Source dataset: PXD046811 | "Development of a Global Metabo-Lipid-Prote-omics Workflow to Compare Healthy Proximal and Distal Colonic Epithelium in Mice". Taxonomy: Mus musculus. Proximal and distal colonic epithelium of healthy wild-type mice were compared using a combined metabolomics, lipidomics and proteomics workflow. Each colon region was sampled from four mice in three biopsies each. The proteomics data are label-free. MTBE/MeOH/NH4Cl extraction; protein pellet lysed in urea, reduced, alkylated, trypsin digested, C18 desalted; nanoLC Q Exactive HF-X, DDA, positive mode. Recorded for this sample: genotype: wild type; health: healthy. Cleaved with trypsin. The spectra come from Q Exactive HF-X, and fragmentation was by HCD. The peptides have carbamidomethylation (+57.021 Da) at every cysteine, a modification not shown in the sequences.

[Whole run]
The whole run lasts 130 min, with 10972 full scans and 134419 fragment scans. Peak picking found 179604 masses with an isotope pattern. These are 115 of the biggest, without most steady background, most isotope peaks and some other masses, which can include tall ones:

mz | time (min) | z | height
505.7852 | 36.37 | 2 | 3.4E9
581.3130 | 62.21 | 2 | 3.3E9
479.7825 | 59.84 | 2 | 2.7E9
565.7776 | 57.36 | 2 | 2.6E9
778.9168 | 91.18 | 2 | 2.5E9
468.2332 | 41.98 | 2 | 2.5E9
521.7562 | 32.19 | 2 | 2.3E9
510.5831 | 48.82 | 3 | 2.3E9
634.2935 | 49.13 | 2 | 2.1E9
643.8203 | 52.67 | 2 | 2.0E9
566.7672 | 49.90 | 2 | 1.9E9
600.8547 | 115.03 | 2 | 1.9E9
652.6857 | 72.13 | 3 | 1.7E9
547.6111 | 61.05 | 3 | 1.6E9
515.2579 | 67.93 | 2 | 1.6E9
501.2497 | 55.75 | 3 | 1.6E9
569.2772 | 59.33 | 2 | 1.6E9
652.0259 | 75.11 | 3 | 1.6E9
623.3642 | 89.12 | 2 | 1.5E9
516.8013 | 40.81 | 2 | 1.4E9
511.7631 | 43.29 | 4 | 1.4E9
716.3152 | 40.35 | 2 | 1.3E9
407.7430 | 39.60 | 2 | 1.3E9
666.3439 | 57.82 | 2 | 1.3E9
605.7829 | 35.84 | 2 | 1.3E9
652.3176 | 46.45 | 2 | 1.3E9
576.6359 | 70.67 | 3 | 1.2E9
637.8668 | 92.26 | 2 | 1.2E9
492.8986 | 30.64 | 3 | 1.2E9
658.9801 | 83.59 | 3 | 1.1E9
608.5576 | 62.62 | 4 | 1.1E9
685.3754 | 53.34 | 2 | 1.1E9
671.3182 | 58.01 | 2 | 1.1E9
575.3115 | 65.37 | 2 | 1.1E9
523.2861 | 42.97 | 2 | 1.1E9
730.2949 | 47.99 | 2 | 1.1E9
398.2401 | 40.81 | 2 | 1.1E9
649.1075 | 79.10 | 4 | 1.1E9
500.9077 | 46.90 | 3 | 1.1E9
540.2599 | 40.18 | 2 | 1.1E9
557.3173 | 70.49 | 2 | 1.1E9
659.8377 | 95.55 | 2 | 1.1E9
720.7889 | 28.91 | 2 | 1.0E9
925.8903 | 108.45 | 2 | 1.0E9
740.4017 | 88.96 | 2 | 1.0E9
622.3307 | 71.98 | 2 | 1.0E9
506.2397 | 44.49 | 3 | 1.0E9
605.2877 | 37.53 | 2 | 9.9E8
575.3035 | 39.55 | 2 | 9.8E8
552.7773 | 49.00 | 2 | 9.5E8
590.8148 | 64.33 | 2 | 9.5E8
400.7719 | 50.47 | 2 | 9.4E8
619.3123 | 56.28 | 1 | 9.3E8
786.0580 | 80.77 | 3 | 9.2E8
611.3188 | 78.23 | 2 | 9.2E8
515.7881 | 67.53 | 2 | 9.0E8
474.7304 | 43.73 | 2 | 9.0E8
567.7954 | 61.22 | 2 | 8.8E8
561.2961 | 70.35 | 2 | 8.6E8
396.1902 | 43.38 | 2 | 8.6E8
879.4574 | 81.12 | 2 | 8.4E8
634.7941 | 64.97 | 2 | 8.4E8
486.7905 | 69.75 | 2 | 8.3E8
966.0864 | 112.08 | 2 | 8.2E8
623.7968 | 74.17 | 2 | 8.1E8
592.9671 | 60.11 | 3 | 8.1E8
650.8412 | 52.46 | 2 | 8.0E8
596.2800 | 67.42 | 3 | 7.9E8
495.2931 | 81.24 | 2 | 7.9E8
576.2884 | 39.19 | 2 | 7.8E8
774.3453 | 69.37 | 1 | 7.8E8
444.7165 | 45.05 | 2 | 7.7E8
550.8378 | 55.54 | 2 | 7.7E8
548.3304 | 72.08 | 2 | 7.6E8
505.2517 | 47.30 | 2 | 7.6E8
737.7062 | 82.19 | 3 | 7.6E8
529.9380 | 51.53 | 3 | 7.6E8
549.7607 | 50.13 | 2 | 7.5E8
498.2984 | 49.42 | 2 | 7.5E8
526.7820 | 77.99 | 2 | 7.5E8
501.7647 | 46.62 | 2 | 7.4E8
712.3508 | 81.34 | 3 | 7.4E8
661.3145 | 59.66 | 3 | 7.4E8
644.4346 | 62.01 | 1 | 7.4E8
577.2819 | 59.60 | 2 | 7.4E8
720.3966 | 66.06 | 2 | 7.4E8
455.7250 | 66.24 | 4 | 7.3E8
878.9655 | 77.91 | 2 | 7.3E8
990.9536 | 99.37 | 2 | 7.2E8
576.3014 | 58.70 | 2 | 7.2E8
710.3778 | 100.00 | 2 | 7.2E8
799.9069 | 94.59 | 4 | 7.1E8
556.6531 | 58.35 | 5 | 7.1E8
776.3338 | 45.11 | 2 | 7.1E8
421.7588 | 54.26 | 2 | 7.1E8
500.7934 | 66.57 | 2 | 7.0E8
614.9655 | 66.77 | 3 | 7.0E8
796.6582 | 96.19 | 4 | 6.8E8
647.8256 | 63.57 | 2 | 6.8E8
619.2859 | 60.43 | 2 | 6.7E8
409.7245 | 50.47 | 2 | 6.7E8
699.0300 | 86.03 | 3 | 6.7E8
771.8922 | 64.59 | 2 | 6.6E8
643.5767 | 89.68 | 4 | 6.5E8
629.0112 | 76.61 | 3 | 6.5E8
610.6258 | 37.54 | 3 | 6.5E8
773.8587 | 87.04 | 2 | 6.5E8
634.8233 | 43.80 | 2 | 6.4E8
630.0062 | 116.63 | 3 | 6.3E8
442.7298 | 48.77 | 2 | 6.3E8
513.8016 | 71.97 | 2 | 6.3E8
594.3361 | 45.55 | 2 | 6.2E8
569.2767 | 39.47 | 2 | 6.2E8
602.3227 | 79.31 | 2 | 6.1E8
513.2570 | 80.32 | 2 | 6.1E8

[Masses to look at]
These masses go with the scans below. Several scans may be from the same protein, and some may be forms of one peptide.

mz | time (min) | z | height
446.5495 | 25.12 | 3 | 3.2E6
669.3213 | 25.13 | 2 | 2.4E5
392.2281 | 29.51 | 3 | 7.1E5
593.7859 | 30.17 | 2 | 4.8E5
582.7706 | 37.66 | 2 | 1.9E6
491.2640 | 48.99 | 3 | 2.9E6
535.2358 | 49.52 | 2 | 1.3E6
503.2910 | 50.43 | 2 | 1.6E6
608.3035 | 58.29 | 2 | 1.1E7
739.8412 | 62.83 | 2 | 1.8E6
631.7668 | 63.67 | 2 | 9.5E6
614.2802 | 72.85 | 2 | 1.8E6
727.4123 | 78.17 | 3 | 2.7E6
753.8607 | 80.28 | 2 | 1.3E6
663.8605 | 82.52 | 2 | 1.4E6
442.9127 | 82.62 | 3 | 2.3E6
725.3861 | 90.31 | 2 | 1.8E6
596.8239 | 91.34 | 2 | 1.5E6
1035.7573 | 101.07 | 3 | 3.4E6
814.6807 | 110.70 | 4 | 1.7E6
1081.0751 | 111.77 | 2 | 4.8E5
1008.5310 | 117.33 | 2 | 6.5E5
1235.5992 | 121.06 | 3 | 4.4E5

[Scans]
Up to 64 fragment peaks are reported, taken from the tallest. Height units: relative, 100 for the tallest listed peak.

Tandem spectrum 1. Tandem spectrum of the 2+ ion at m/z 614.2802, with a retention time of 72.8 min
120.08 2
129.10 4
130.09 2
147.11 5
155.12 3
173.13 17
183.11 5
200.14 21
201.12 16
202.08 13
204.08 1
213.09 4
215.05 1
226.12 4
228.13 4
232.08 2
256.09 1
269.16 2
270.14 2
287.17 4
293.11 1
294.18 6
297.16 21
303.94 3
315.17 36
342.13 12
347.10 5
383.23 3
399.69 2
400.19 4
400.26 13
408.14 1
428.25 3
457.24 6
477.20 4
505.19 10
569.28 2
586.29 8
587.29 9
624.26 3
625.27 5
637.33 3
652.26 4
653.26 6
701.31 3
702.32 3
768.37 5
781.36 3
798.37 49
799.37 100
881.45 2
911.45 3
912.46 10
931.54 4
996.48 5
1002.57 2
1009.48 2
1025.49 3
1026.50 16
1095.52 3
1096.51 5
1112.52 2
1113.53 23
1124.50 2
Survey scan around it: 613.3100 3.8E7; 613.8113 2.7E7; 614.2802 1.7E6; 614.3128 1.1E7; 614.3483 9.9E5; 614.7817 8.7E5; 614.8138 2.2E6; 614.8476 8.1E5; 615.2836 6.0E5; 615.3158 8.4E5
What each peak is:
- a2, 204.08
- b2, 232.08
- b3, 347.10
- y5, 637.33
- y6, 768.37
- y7, 881.45
- y8, 996.48
Top hit: ACDIMAEVYR
Reliability: very likely, 90%
Probably mixed in: ISNIPDEYFK [z=2] - y1 147.11, b2 201.12, y2 294.18, b3 315.17, b4 428.25, y3 457.24, y4 586.29, y5 701.31, y6 798.37, y7 911.45, y8 1025.49, y9 1112.52

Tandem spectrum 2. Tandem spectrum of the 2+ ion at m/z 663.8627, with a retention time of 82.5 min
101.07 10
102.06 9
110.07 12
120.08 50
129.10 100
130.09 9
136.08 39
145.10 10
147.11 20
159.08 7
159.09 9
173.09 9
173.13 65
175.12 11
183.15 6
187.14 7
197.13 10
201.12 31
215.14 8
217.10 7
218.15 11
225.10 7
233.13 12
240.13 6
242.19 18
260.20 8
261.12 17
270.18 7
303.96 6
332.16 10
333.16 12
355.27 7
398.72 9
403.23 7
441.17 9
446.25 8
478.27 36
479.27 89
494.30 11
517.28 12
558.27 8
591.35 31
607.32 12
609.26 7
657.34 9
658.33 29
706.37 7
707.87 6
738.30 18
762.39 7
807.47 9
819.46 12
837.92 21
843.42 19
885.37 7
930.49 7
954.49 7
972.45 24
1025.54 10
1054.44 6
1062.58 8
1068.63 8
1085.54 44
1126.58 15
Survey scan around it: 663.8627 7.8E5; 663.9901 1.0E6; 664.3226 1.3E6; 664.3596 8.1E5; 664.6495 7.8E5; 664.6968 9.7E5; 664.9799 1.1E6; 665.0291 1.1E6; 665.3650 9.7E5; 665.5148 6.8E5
What each peak is:
- immonium E, 102.06
- immonium Y, 136.08
- immonium W, 159.09
- y1, 175.12
- b2, 242.19
- b3, 355.27
- y4, 558.27
- y9++, 607.32
- y5, 657.34
- y6, 843.42
- y7, 972.45
- y8, 1085.54
Top hit: LKLEWVYGYR
Reliability: near certain, 99%
Probably mixed in: SHSEPAEFSAQLDPSFIK [z=3] - y1 147.11, b2 225.10, y2 260.20, b4 441.17, y4 494.30, y5 591.35, b6 609.26, y6 706.37, b7 738.30, y7 819.46, b8 885.37

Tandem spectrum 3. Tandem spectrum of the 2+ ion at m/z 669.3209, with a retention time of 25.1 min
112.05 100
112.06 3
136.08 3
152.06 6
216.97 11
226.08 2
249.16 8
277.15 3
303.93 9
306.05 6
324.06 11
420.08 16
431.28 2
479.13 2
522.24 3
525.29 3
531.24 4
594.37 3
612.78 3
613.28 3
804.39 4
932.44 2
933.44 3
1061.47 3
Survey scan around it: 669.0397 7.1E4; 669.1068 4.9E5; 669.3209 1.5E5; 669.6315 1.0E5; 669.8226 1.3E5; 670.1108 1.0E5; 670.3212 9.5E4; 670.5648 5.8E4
What each peak is:
- immonium Y, 136.08
- a2, 249.16
- b2, 277.15
- y3, 431.28
- y8-H2O++, 522.24
- y8++, 531.24
- y9++, 612.78
- y9++ isotope, 613.28
- y6, 804.39
- y7, 932.44
- y7 isotope, 933.44
- y8, 1061.47
Top hit: IYEQDEEKQR
Reliability: near certain, 99%

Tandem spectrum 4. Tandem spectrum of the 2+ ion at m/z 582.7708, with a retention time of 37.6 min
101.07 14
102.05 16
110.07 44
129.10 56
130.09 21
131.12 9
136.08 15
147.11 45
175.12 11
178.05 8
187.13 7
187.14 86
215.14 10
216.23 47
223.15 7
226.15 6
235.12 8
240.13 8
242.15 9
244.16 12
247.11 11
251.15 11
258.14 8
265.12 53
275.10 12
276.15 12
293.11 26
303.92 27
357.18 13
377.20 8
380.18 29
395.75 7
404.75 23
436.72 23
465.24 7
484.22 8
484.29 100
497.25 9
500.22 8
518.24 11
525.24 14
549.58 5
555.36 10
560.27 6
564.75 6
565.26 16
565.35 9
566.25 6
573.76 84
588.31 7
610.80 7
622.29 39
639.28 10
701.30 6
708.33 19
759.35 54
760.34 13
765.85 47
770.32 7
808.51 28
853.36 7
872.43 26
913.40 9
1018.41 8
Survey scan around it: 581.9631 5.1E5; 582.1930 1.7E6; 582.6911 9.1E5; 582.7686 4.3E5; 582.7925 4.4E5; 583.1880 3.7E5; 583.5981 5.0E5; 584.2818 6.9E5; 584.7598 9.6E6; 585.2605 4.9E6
What each peak is:
- a1, 102.05
- immonium H, 110.07
- y1-H2O, 129.10
- y1-NH3, 130.09
- immonium Y, 136.08
- y1, 147.11
- int LH, 251.15
- y2-H2O, 258.14
- a2, 265.12
- b2-H2O, 275.10
- y2, 276.15
- b2, 293.11
- y3, 377.20
- y6++, 380.18
- y7++, 436.72
- y8++, 518.24
- b4-H2O, 525.24
- p-H2O++, 573.76
- y5, 622.29
- b5-H2O, 639.28
- y6, 759.35
- b6-H2O, 770.32
- y7, 872.43
- b8, 1018.41
Top hit: EYLHNMTEK
Reliability: near certain, 99%

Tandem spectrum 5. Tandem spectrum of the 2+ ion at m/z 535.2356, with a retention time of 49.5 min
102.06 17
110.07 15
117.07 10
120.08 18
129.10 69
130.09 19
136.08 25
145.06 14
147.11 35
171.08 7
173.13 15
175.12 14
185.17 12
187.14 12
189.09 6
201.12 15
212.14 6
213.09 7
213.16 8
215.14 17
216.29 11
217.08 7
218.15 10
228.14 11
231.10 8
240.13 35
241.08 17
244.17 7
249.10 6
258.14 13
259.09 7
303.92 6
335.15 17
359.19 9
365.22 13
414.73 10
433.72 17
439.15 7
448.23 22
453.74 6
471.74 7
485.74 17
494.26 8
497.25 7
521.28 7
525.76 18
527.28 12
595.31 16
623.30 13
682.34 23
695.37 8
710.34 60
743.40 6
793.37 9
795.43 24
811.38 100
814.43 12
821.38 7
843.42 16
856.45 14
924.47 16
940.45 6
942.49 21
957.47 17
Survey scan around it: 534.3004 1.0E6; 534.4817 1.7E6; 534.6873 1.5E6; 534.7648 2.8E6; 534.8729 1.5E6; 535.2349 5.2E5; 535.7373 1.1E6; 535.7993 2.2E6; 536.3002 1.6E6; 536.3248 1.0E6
What each peak is:
- a1, 102.06
- immonium F, 120.08
- y1, 175.12
- a2, 231.10
- b2-H2O, 241.08
- b2, 259.09
- y2, 335.15
- y3, 448.23
- y4, 595.31
- y5, 682.34
- y6-H2O, 793.37
- y6, 811.38
Top hit: EEESFICR
Reliability: near certain, 99%
Probably mixed in: GSLTSEEFAK [z=2] - b2 145.06, y1 147.11, y2 218.15, b3 258.14, b4 359.19, y3 365.22, y4 494.26, y6 710.34

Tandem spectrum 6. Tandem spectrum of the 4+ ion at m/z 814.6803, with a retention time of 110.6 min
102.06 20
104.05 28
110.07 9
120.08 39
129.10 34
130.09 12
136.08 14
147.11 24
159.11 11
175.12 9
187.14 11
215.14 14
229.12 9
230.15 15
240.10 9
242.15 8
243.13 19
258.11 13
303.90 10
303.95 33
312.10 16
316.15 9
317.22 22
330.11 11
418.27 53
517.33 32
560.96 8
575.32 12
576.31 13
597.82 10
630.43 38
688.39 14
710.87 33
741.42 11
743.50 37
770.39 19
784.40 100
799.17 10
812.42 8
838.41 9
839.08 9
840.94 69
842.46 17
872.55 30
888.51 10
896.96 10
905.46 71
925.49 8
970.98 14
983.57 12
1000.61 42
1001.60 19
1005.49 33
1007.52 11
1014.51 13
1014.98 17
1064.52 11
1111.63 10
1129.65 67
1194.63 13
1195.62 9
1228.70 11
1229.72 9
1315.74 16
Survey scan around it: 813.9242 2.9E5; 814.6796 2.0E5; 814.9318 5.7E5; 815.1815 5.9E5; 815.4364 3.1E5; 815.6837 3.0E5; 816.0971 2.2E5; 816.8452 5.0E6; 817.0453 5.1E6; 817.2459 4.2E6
What each peak is:
- immonium E, 102.06
- immonium M, 104.05
- immonium H, 110.07
- immonium F, 120.08
- y1-H2O, 129.10
- y1-NH3, 130.09
- y1, 147.11
- y3++, 159.11
- int IE-CO, 215.14
- int VE, 229.12
- b2, 230.15
- int EQ-H2O, 240.10
- int IE, 243.13
- int EQ, 258.11
- int SVE, 316.15
- y3, 317.22
- y4, 418.27
- y5, 517.33
- b15+++, 560.96
- b5, 576.31
- b11++, 597.82
- y6, 630.43
- b13++, 710.87
- y7, 743.50
- b14++, 784.40
- b22+++, 838.41
- b15++, 840.94
- y8, 872.55
- b16-NH3++, 896.96
- b16++, 905.46
- b17++, 970.98
- y9-NH3, 983.57
- y9, 1000.61
- b18-H2O++, 1005.49
- b18++, 1014.51
- y10-H2O, 1111.63
- y10, 1129.65
- b11, 1194.63
- y11, 1228.70
- y12, 1315.74
Top hit: TKQFAPIHAEAPEFIEMSVEQEILVTGIK
Reliability: near certain, 99%

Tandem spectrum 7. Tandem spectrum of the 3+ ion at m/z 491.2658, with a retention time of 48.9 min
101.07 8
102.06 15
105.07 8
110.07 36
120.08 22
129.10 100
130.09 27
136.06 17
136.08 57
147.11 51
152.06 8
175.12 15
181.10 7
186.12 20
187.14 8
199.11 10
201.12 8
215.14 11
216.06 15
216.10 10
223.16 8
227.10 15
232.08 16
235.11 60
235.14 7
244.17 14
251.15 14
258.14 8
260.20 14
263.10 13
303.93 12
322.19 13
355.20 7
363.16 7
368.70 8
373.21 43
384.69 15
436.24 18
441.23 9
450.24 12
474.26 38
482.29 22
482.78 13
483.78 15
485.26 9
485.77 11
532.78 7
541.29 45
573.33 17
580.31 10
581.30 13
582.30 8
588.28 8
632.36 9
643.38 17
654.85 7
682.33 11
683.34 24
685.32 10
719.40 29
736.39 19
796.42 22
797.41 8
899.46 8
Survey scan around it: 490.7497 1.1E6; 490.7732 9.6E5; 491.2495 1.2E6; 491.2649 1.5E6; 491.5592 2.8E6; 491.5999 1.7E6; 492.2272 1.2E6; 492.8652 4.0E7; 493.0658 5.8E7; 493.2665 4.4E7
What each peak is:
- immonium E, 102.06
- immonium H, 110.07
- y1-H2O, 129.10
- y1-NH3, 130.09
- immonium Y, 136.08
- y1, 147.11
- a2, 223.16
- b2, 251.15
- y2-H2O, 258.14
- y3-H2O, 355.20
- b6++, 368.70
- y3, 373.21
- b7-H2O++, 441.23
- b7++, 450.24
- y4, 474.26
- p-H2O+++, 485.26
- b9-H2O++, 541.29
- y5, 573.33
- b6, 736.39
- b7, 899.46
Top hit: HLKVEEYVTPEK
Reliability: near certain, 99%

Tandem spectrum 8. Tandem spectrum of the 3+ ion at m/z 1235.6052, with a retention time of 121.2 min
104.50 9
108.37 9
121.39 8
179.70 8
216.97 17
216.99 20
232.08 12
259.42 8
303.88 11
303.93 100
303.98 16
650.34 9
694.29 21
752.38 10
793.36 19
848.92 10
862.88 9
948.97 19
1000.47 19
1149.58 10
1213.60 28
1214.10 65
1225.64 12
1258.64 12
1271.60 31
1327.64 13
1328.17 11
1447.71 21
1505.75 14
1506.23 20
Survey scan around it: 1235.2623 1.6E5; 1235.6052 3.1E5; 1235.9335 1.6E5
What each peak is:
- b2, 232.08
- b6, 694.29
- b7, 793.36
- y8, 1000.47
- y22++, 1214.10
- y23++, 1271.60
- y24++, 1328.17
- y26-NH3++, 1447.71
- y27++, 1505.75
Top hit: ACSDFLVQQLDPSN(deam)AIGIANFAEQIGCTELHQR picked at isotope +1
Reliability: long shot, 20%
Also possible: ACSDFLVQQLDPSNAIGIAN(deam)FAEQIGCTELHQR picked at isotope +1 [long shot, 20%]; ACSDFLVQQLDPSNAIGIANFAEQIGCTELHQR picked at isotope +2 [long shot, 10%]; ACSDFLVQQLDPSNAIGIANFAEQ(deam)IGCTELHQR picked at isotope +1 [long shot, 5%]
The 1 Da shift has two readings: isotope or deamidation.

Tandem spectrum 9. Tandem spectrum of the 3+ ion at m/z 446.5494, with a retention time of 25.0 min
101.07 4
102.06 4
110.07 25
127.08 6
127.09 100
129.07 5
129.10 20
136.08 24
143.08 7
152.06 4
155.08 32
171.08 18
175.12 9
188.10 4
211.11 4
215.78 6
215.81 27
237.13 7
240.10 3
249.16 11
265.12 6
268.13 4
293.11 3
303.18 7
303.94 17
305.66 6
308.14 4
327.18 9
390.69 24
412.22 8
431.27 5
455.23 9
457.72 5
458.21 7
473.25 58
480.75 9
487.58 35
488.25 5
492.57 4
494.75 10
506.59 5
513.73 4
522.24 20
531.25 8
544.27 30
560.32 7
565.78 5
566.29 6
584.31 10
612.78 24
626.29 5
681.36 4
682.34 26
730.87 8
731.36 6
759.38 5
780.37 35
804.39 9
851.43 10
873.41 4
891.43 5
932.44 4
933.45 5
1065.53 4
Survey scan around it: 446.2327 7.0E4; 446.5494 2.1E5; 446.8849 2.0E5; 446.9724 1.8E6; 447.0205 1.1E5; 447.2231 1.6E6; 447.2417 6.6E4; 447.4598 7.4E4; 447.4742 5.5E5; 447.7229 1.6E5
The same neutral mass as scan 3, at another charge and at about the same time. Shared peaks include that scan's y3, y6, y7, y8++ and y9++.
What each peak is:
- immonium Q, 101.07
- immonium E, 102.06
- immonium Y, 136.08
- y1, 175.12
- a2, 249.16
- y2, 303.18
- y3, 431.27
- y7-H2O++, 457.72
- y7-NH3++, 458.21
- y8-H2O++, 522.24
- y8++, 531.25
- y4, 560.32
- y9++, 612.78
- y6, 804.39
- y7, 932.44
Top hit: IYEQDEEKQR
Reliability: near certain, 99%

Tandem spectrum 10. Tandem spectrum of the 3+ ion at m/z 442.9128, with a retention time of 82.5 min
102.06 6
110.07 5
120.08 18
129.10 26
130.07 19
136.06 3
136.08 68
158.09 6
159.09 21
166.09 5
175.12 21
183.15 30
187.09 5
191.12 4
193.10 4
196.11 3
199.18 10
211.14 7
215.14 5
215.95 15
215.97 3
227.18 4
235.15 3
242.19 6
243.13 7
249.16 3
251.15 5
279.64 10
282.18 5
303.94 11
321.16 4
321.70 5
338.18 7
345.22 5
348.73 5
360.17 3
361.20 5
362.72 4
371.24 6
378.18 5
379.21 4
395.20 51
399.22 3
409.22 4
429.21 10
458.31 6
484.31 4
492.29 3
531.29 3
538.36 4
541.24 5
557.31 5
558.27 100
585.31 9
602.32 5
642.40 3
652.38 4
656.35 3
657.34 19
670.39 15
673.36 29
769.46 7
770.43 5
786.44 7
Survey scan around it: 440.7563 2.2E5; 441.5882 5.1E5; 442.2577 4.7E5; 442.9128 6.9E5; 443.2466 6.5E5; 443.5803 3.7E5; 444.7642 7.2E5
The same neutral mass as scan 2, at another charge and at about the same time. Recurring here: scan 2's b2, y1, y4 and y5.
What each peak is:
- immonium E, 102.06
- immonium Y, 136.08
- y1-NH3, 158.09
- immonium W, 159.09
- y1, 175.12
- int LE-CO, 215.14
- b2, 242.19
- int LE, 243.13
- y4++, 279.64
- y2-NH3, 321.16
- y2, 338.18
- y3-NH3, 378.18
- y3, 395.20
- int LEW, 429.21
- b4, 484.31
- y4-NH3, 541.24
- int KLEW, 557.31
- y4, 558.27
- b5-H2O, 652.38
- y5, 657.34
- b5, 670.39
- b6, 769.46
Top hit: LKLEWVYGYR
Reliability: near certain, 98%

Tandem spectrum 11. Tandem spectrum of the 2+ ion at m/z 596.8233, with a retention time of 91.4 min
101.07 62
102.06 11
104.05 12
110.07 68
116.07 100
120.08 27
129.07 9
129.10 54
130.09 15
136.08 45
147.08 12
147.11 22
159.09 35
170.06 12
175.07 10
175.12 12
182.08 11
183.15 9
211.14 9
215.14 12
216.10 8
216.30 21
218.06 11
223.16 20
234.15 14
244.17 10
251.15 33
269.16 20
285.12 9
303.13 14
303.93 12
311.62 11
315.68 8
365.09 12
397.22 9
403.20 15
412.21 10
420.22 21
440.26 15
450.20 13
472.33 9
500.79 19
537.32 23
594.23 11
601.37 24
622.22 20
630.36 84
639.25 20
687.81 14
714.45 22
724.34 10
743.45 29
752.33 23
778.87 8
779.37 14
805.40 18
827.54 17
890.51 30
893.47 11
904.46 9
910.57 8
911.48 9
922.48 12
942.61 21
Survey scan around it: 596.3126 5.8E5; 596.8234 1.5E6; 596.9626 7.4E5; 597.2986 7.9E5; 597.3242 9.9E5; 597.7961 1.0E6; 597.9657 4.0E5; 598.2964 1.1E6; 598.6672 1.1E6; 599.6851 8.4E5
What each peak is:
- immonium Q, 101.07
- immonium F, 120.08
- y1-H2O, 129.10
- y1-NH3, 130.09
- a2, 147.08
- y1, 147.11
- immonium W, 159.09
- b2, 175.07
- y2, 234.15
- b3-H2O, 285.12
- b3, 303.13
- y5++, 315.68
- int PLW, 397.22
- y3, 420.22
- b4, 450.20
- y8-H2O++, 500.79
- y5, 630.36
- y6, 743.45
- y7, 890.51
Top hit: SSQFLPLWSK
Reliability: near certain, 99%

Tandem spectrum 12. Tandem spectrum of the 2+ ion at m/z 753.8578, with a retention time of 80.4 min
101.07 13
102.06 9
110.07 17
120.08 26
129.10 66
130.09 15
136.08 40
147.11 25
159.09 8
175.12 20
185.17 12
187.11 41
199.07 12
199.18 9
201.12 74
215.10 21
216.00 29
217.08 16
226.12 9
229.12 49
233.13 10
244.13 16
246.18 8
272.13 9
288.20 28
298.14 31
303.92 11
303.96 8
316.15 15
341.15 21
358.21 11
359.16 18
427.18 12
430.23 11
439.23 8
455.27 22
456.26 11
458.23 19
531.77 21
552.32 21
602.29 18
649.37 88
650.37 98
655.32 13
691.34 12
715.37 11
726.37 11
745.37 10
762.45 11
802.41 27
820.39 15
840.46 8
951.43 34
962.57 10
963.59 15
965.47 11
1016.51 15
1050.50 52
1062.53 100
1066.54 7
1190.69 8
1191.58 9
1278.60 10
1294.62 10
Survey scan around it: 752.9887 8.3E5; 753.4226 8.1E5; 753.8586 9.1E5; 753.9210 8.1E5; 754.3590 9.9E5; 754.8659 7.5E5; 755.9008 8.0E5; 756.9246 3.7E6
What each peak is:
- immonium E, 102.06
- immonium Y, 136.08
- y1, 175.12
- a2, 201.12
- b2, 229.12
- b3-H2O, 298.14
- b3, 316.15
- b4-H2O, 427.18
- y3, 439.23
- y8++, 531.77
- y4, 602.29
- y5, 715.37
- y6, 802.41
- y7, 965.47
- y8, 1062.53
- y9, 1191.58
- y10, 1278.60
Top hit: DLSEPYSIYTYR
Reliability: near certain, 99%
Probably mixed in: ASGTGGLSLLPPPPGGK [z=2] - y1 147.11, y4 358.21, y6 552.32, y7 649.37, y8 762.45, y10 962.57

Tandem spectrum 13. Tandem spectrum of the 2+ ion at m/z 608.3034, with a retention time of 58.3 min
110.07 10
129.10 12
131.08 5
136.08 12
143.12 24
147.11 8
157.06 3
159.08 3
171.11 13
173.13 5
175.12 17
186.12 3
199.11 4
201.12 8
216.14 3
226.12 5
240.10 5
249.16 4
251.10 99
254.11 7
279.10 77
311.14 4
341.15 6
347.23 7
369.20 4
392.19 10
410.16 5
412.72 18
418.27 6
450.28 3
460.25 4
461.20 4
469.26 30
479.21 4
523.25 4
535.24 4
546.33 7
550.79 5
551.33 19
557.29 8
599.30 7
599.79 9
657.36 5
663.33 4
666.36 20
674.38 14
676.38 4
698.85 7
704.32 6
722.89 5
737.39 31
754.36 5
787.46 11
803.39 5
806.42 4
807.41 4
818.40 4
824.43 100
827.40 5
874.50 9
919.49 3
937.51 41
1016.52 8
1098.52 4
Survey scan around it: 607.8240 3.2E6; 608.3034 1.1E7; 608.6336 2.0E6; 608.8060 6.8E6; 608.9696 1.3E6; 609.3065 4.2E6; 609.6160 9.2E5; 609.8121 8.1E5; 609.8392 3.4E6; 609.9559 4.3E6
What each peak is:
- int SA-CO, 131.08
- immonium Y, 136.08
- int SA, 159.08
- int LS-CO, 173.13
- y1, 175.12
- int LS, 201.12
- a2, 251.10
- b2, 279.10
- y6++, 369.20
- y7++, 412.72
- y3, 450.28
- y8-H2O++, 460.25
- b4-H2O, 461.20
- y8++, 469.26
- b4, 479.21
- y9++, 550.79
- y4, 551.33
- p-H2O++, 599.30
- p-NH3++, 599.79
- y5, 666.36
- y6, 737.39
- y7-H2O, 806.42
- y7, 824.43
- y8, 937.51
Top hit: DYLSADTFKR
Reliability: near certain, 99%

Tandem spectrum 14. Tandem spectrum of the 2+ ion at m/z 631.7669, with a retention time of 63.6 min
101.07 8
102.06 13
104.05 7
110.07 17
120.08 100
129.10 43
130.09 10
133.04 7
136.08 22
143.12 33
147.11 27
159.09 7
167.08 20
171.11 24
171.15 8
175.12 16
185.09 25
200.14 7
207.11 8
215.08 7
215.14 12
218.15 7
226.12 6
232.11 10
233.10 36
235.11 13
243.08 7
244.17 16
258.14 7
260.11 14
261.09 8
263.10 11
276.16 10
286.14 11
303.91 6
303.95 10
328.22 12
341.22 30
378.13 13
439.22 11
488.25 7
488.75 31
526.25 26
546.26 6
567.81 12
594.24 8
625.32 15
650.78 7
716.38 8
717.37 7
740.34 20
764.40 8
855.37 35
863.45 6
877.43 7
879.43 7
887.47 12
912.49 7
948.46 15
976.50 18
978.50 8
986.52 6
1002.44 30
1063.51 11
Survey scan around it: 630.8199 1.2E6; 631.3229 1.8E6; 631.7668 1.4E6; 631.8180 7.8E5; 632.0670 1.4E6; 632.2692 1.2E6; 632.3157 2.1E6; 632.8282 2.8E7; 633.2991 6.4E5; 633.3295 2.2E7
What each peak is:
- a1, 102.06
- immonium M, 104.05
- immonium F, 120.08
- y1-H2O, 129.10
- y1-NH3, 130.09
- immonium Y, 136.08
- y1, 147.11
- a2, 233.10
- b2-H2O, 243.08
- y2-H2O, 258.14
- b2, 261.09
- y2, 276.16
- int FDD, 378.13
- y3, 439.22
- y4, 526.25
- y5, 625.32
- y6, 740.34
- y7, 855.37
- y8, 1002.44
Top hit: EMFDDVSYEK
Reliability: near certain, 99%

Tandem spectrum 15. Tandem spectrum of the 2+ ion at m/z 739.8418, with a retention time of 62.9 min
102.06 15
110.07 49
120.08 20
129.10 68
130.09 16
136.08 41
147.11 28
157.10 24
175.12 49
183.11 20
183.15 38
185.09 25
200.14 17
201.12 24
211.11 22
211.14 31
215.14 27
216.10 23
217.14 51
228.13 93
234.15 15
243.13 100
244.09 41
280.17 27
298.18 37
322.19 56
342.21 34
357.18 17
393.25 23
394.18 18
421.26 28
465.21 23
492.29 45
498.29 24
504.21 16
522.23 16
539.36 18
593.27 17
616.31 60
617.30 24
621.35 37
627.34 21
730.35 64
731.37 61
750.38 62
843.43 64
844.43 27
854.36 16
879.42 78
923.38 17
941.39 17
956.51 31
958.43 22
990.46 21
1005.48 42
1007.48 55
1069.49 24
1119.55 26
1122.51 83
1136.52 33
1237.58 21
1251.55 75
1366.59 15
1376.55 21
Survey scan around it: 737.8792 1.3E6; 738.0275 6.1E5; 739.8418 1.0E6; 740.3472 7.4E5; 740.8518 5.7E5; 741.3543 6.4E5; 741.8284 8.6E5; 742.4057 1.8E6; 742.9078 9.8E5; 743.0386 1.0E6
What each peak is:
- immonium E, 102.06
- immonium F, 120.08
- y1, 175.12
- a2, 200.14
- b2-NH3, 211.11
- b2, 228.13
- y2, 322.19
- b3, 357.18
- y3, 421.26
- y4, 492.29
- y6, 750.38
- y7, 879.42
- y8-NH3, 990.46
- y8, 1007.48
- y9, 1122.51
- y10, 1251.55
Top hit: INEDQEEEAVFR
Reliability: near certain, 99%
Probably mixed in: LEVMGNQLQACSK [z=2] - y1 147.11, y2 234.15, b2 243.13, b3 342.21, y3 394.18, y4 465.21, y5 593.27, y9 1005.48, y10 1136.52

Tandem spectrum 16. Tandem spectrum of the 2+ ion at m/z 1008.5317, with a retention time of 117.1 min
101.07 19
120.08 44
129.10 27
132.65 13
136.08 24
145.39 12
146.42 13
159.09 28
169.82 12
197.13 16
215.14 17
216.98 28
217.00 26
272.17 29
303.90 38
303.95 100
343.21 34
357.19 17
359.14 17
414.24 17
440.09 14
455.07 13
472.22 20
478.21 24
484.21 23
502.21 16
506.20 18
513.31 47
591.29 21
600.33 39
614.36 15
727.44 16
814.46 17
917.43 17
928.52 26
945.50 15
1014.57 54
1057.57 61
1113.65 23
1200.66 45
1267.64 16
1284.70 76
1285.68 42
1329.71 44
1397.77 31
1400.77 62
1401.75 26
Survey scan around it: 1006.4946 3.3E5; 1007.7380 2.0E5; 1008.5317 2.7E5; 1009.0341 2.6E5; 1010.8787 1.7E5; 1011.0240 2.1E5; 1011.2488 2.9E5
What each peak is:
- immonium F, 120.08
- immonium W, 159.09
- int GWL, 357.19
- a4, 478.21
- b4, 506.20
- y5, 513.31
- y6, 614.36
- y7, 727.44
- y9, 928.52
- y10, 1057.57
- y12-NH3, 1267.64
- y12, 1284.70
- y13, 1397.77
Top hit: FDGWLINIENSLTPAAVR
Reliability: very likely, 90%
Probably mixed in: ELDSGLAESVSTLIWAAPR [z=2] - y2 272.17, y3 343.21, y4 414.24, b5 502.21, y9 1014.57, y11 1200.66, y12 1329.71

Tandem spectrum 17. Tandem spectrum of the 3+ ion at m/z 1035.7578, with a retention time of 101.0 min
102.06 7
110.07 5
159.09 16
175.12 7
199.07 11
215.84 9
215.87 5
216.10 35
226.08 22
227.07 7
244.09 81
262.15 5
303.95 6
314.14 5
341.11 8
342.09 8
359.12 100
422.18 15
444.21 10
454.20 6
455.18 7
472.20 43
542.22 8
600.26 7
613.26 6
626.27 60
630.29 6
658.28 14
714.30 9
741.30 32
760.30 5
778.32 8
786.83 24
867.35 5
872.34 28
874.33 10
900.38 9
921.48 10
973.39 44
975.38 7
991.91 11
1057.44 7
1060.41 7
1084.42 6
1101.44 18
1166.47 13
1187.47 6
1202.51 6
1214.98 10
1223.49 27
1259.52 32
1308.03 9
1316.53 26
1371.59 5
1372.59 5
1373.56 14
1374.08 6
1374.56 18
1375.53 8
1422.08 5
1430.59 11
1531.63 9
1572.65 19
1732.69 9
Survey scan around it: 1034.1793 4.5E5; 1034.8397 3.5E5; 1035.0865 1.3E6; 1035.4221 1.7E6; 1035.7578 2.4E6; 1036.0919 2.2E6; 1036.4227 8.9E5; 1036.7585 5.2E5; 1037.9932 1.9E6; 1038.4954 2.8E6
What each peak is:
- a1, 102.06
- y1, 175.12
- y2, 262.15
- int PTD, 314.14
- y3, 422.18
- int PTDGT, 472.20
- y9-H2O++, 542.22
- y5, 626.27
- y6, 741.30
- y14-NH3++, 778.32
- y14++, 786.83
- y7, 872.34
- y8, 973.39
- y9-NH3, 1084.42
- y9, 1101.44
- y10, 1202.51
- y11, 1259.52
- y12, 1374.56
- y14, 1572.65
- y15, 1732.69
Top hit: EM(ox)FDDVSYEKICPTDGTQTMDGFCSR
Reliability: near certain, 99%

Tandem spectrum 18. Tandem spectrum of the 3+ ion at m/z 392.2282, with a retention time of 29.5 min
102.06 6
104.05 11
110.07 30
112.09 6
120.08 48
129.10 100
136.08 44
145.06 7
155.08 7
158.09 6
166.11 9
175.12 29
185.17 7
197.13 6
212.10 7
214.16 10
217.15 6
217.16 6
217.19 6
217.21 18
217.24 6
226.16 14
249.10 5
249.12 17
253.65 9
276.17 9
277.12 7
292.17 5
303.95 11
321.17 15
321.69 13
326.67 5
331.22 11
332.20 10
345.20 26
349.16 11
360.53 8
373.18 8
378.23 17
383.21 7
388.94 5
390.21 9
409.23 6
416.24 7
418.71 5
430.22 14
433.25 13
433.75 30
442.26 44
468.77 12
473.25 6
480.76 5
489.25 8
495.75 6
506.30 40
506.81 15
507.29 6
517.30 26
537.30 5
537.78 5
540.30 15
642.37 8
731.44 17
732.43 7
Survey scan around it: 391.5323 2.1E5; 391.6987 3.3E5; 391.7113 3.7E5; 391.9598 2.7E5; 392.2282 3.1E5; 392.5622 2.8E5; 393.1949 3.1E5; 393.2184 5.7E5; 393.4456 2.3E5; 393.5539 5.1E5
What each peak is:
- immonium R-NH3, 112.09
- immonium Y, 136.08
- y1-NH3, 158.09
- y2++, 166.11
- y1, 175.12
- b2, 292.17
- y5++, 321.69
- y2, 331.22
- y6++, 378.23
- y7-H2O++, 433.25
- y7-NH3++, 433.75
- y7++, 442.26
- y5, 642.37
Top hit: YKQLPVDRR
Reliability: near certain, 99%

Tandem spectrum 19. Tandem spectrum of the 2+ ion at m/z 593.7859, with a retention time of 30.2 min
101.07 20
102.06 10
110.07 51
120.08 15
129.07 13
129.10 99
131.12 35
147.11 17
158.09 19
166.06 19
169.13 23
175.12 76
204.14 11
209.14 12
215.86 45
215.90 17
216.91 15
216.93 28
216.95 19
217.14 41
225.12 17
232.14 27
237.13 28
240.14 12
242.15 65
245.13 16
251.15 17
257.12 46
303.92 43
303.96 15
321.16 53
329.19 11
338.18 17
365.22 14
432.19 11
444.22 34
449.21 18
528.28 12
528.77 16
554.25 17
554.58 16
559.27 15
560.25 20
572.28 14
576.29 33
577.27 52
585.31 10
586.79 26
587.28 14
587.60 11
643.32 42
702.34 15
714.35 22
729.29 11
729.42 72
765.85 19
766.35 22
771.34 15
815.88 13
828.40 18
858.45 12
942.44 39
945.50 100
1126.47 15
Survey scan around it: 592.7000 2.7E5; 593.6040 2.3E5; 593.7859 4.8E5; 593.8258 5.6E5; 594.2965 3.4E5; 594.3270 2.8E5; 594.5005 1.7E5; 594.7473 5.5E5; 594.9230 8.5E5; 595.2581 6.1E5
What each peak is:
- immonium Q, 101.07
- y1-NH3, 158.09
- y1, 175.12
- a2, 217.14
- y2, 232.14
- b2, 245.13
- int NAA, 257.12
- y4, 444.22
- y5, 572.28
- y6, 643.32
- y7, 714.35
- y8, 828.40
- y9, 942.44
Top hit: IMNNAAQPDGR
Reliability: near certain, 99%

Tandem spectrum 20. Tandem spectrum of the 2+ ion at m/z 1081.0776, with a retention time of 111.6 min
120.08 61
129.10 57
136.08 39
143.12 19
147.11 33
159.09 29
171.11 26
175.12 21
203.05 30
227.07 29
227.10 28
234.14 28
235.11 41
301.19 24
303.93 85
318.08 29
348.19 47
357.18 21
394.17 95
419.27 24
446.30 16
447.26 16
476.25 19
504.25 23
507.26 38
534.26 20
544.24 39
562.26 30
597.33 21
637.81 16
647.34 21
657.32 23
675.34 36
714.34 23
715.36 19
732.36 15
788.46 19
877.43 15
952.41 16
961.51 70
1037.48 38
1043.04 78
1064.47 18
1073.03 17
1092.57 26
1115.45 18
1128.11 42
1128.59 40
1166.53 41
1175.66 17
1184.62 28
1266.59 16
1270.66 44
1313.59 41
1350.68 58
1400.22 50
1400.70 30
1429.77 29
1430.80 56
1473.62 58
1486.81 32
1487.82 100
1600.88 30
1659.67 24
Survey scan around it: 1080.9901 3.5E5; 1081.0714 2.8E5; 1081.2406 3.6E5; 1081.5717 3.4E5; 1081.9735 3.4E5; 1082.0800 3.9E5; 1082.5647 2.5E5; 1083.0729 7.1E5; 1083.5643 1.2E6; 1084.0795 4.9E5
What each peak is:
- immonium F, 120.08
- y1-H2O, 129.10
- y1, 147.11
- a2, 171.11
- y4, 446.30
- a5, 534.26
- b5-H2O, 544.24
- b5, 562.26
- a6, 647.34
- b6-H2O, 657.32
- b6, 675.34
- b7-H2O, 714.34
- b7, 732.36
- y7, 788.46
- y14, 1429.77
- y15, 1486.81
Top hit: TPESFLGPSASSLVNLDSLVK
Reliability: very likely, 90%

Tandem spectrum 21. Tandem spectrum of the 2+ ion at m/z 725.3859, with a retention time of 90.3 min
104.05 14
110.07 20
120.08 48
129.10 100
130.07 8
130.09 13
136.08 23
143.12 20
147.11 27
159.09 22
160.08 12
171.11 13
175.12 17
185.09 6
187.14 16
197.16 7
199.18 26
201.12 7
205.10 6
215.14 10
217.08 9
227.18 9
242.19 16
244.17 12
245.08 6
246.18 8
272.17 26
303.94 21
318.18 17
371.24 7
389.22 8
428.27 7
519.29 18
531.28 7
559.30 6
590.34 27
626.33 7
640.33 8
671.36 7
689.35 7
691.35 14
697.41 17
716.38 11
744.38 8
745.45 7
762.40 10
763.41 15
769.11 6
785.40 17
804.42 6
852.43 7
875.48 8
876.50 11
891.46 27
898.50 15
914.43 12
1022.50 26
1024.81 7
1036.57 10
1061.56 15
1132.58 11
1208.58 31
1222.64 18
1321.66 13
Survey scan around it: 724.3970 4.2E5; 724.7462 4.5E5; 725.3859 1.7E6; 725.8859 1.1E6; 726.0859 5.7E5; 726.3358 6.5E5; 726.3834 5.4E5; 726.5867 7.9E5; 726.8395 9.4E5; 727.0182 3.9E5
What each peak is:
- immonium M, 104.05
- y1-H2O, 129.10
- y1-NH3, 130.09
- y1, 147.11
- immonium W, 159.09
- b2, 242.19
- y2, 246.18
- b3, 428.27
- y4, 519.29
- b4, 559.30
- y6, 691.35
- p-H2O++, 716.38
- y7, 804.42
- y8, 891.46
- b8-NH3, 914.43
- y9, 1022.50
- y10, 1208.58
- y11, 1321.66
Top hit: KLWMSLGDSWVK
Reliability: near certain, 99%

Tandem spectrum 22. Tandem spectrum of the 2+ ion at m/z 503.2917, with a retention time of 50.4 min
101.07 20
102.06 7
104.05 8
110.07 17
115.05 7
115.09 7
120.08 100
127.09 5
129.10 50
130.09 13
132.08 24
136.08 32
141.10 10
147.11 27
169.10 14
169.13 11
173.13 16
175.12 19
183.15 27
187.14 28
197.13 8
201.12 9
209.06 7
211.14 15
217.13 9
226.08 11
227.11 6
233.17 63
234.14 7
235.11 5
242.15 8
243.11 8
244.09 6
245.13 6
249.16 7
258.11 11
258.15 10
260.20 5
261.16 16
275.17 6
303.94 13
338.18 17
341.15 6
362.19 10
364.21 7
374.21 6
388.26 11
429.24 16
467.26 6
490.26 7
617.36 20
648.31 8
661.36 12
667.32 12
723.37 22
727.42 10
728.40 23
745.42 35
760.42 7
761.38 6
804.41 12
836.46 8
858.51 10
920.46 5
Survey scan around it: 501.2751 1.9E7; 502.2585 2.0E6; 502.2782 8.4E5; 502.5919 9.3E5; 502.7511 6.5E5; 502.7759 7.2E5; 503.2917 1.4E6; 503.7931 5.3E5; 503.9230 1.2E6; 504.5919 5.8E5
What each peak is:
- immonium Q, 101.07
- immonium F, 120.08
- y1-H2O, 129.10
- y1-NH3, 130.09
- y1, 147.11
- a2, 233.17
- y2-NH3, 258.15
- b2, 261.16
- y2, 275.17
- y6-H2O++, 364.21
- y3, 388.26
- b4, 490.26
- y5, 617.36
- y6-H2O, 727.42
- y6-NH3, 728.40
- y6, 745.42
- y7, 858.51
Top hit: FLQTQLQK
Reliability: near certain, 99%

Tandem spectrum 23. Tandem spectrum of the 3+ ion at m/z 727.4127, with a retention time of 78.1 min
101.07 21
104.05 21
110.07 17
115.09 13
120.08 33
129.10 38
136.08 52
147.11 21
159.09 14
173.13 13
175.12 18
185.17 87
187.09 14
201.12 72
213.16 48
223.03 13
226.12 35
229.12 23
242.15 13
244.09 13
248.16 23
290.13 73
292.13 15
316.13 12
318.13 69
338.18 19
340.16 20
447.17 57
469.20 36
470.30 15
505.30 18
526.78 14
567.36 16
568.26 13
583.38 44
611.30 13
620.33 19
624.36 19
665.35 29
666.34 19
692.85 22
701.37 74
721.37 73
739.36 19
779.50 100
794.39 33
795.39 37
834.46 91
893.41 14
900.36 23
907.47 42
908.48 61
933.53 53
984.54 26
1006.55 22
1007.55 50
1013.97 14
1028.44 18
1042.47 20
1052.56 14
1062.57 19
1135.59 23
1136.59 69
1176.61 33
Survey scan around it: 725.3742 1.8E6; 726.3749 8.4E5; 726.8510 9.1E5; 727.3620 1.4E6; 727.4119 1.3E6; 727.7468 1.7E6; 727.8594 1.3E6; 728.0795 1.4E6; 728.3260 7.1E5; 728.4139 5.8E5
What each peak is:
- immonium Q, 101.07
- y1-H2O, 129.10
- y1, 147.11
- a2, 185.17
- b2, 213.16
- y2, 248.16
- int PQN, 340.16
- int PQNE, 469.20
- b4, 470.30
- y5, 505.30
- b5, 583.38
- y6, 620.33
- b11++, 624.36
- y13-NH3++, 692.85
- y13++, 701.37
- y7, 721.37
- b7, 779.50
- y8, 834.46
- y9, 933.53
- y18++, 984.54
- y10, 1062.57
- y11, 1176.61
Top hit: LVEKLPVPQNEVITDASVTK
Reliability: near certain, 99%
Probably mixed in: MWEVLESTTQTK [z=2] - b2 318.13, b3 447.17, y6 665.35, y7 794.39, y8 907.47, y9 1006.55, y10 1135.59

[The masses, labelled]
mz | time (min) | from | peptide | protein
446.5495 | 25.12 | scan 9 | IYEQDEEKQR | Glod4
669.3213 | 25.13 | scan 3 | IYEQDEEKQR | Glod4
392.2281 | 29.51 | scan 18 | YKQLPVDRR | Eps8
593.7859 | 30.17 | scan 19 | IMNNAAQPDGR | Clec16a
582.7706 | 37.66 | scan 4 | EYLHNMTEK | Sdhaf2
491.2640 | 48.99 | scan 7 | HLKVEEYVTPEK | Lias
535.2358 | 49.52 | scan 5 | EEESFICR | Engase
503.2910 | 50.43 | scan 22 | FLQTQLQK | Keap1
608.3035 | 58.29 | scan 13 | DYLSADTFKR | Erap1
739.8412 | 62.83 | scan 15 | INEDQEEEAVFR | Engase
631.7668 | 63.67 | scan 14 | EMFDDVSYEK | Erap1
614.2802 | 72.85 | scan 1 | ACDIMAEVYR | Prkaa2
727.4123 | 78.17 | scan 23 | LVEKLPVPQNEVITDASVTK | Eml4
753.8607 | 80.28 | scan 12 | DLSEPYSIYTYR | Naa30
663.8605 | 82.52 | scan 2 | LKLEWVYGYR | Eml4 (or a close relative)
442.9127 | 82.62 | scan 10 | LKLEWVYGYR | Eml4 (or a close relative)
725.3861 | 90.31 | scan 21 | KLWMSLGDSWVK | Eps8
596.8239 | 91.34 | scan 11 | SSQFLPLWSK | Keap1
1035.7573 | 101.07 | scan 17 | EM(ox)FDDVSYEKICPTDGTQTMDGFCSR | a variant or close relative of Erap1
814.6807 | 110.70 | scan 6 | TKQFAPIHAEAPEFIEMSVEQEILVTGIK | Atp5f1b
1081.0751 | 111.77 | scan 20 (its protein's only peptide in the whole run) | TPESFLGPSASSLVNLDSLVK | Epn3 (rests on one peptide)
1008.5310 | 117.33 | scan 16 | FDGWLINIENSLTPAAVR | Engase
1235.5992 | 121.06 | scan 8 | ACSDFLVQQLDPSN(deam)AIGIANFAEQIGCTELHQR picked at isotope +1 (only a guess) | Keap1, if the peptide is right

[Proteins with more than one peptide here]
- Scans 2, 10 and 23: 2 peptides of Echinoderm microtubule-associated protein-like 4 (Eml4, Q3UMY5). These scans cover residues 270-279 and 875-894 of its 988 residues. 1 of the peptides could also come from a close relative.
- Scans 5, 15 and 16: 3 peptides of Cytosolic endo-beta-N-acetylglucosaminidase (Engase, Q8BX80). These scans cover residues 41-52, 221-238 and 584-591 of its 734 residues.
- Scans 11 and 22: 2 peptides of Kelch-like ECH-associated protein 1 (Keap1, Q9Z2X8). These scans cover residues 13-22 and 280-287 of its 624 residues. Scan 8 may belong here too.
- Scans 13, 14 and 17: 3 peptides of Endoplasmic reticulum aminopeptidase 1 (Erap1, Q9EQH2) or of its close relatives.
- Scans 18 and 21: 2 peptides of Epidermal growth factor receptor kinase substrate 8 (Eps8, Q08509). These scans cover residues 404-415 and 674-682 of its 821 residues.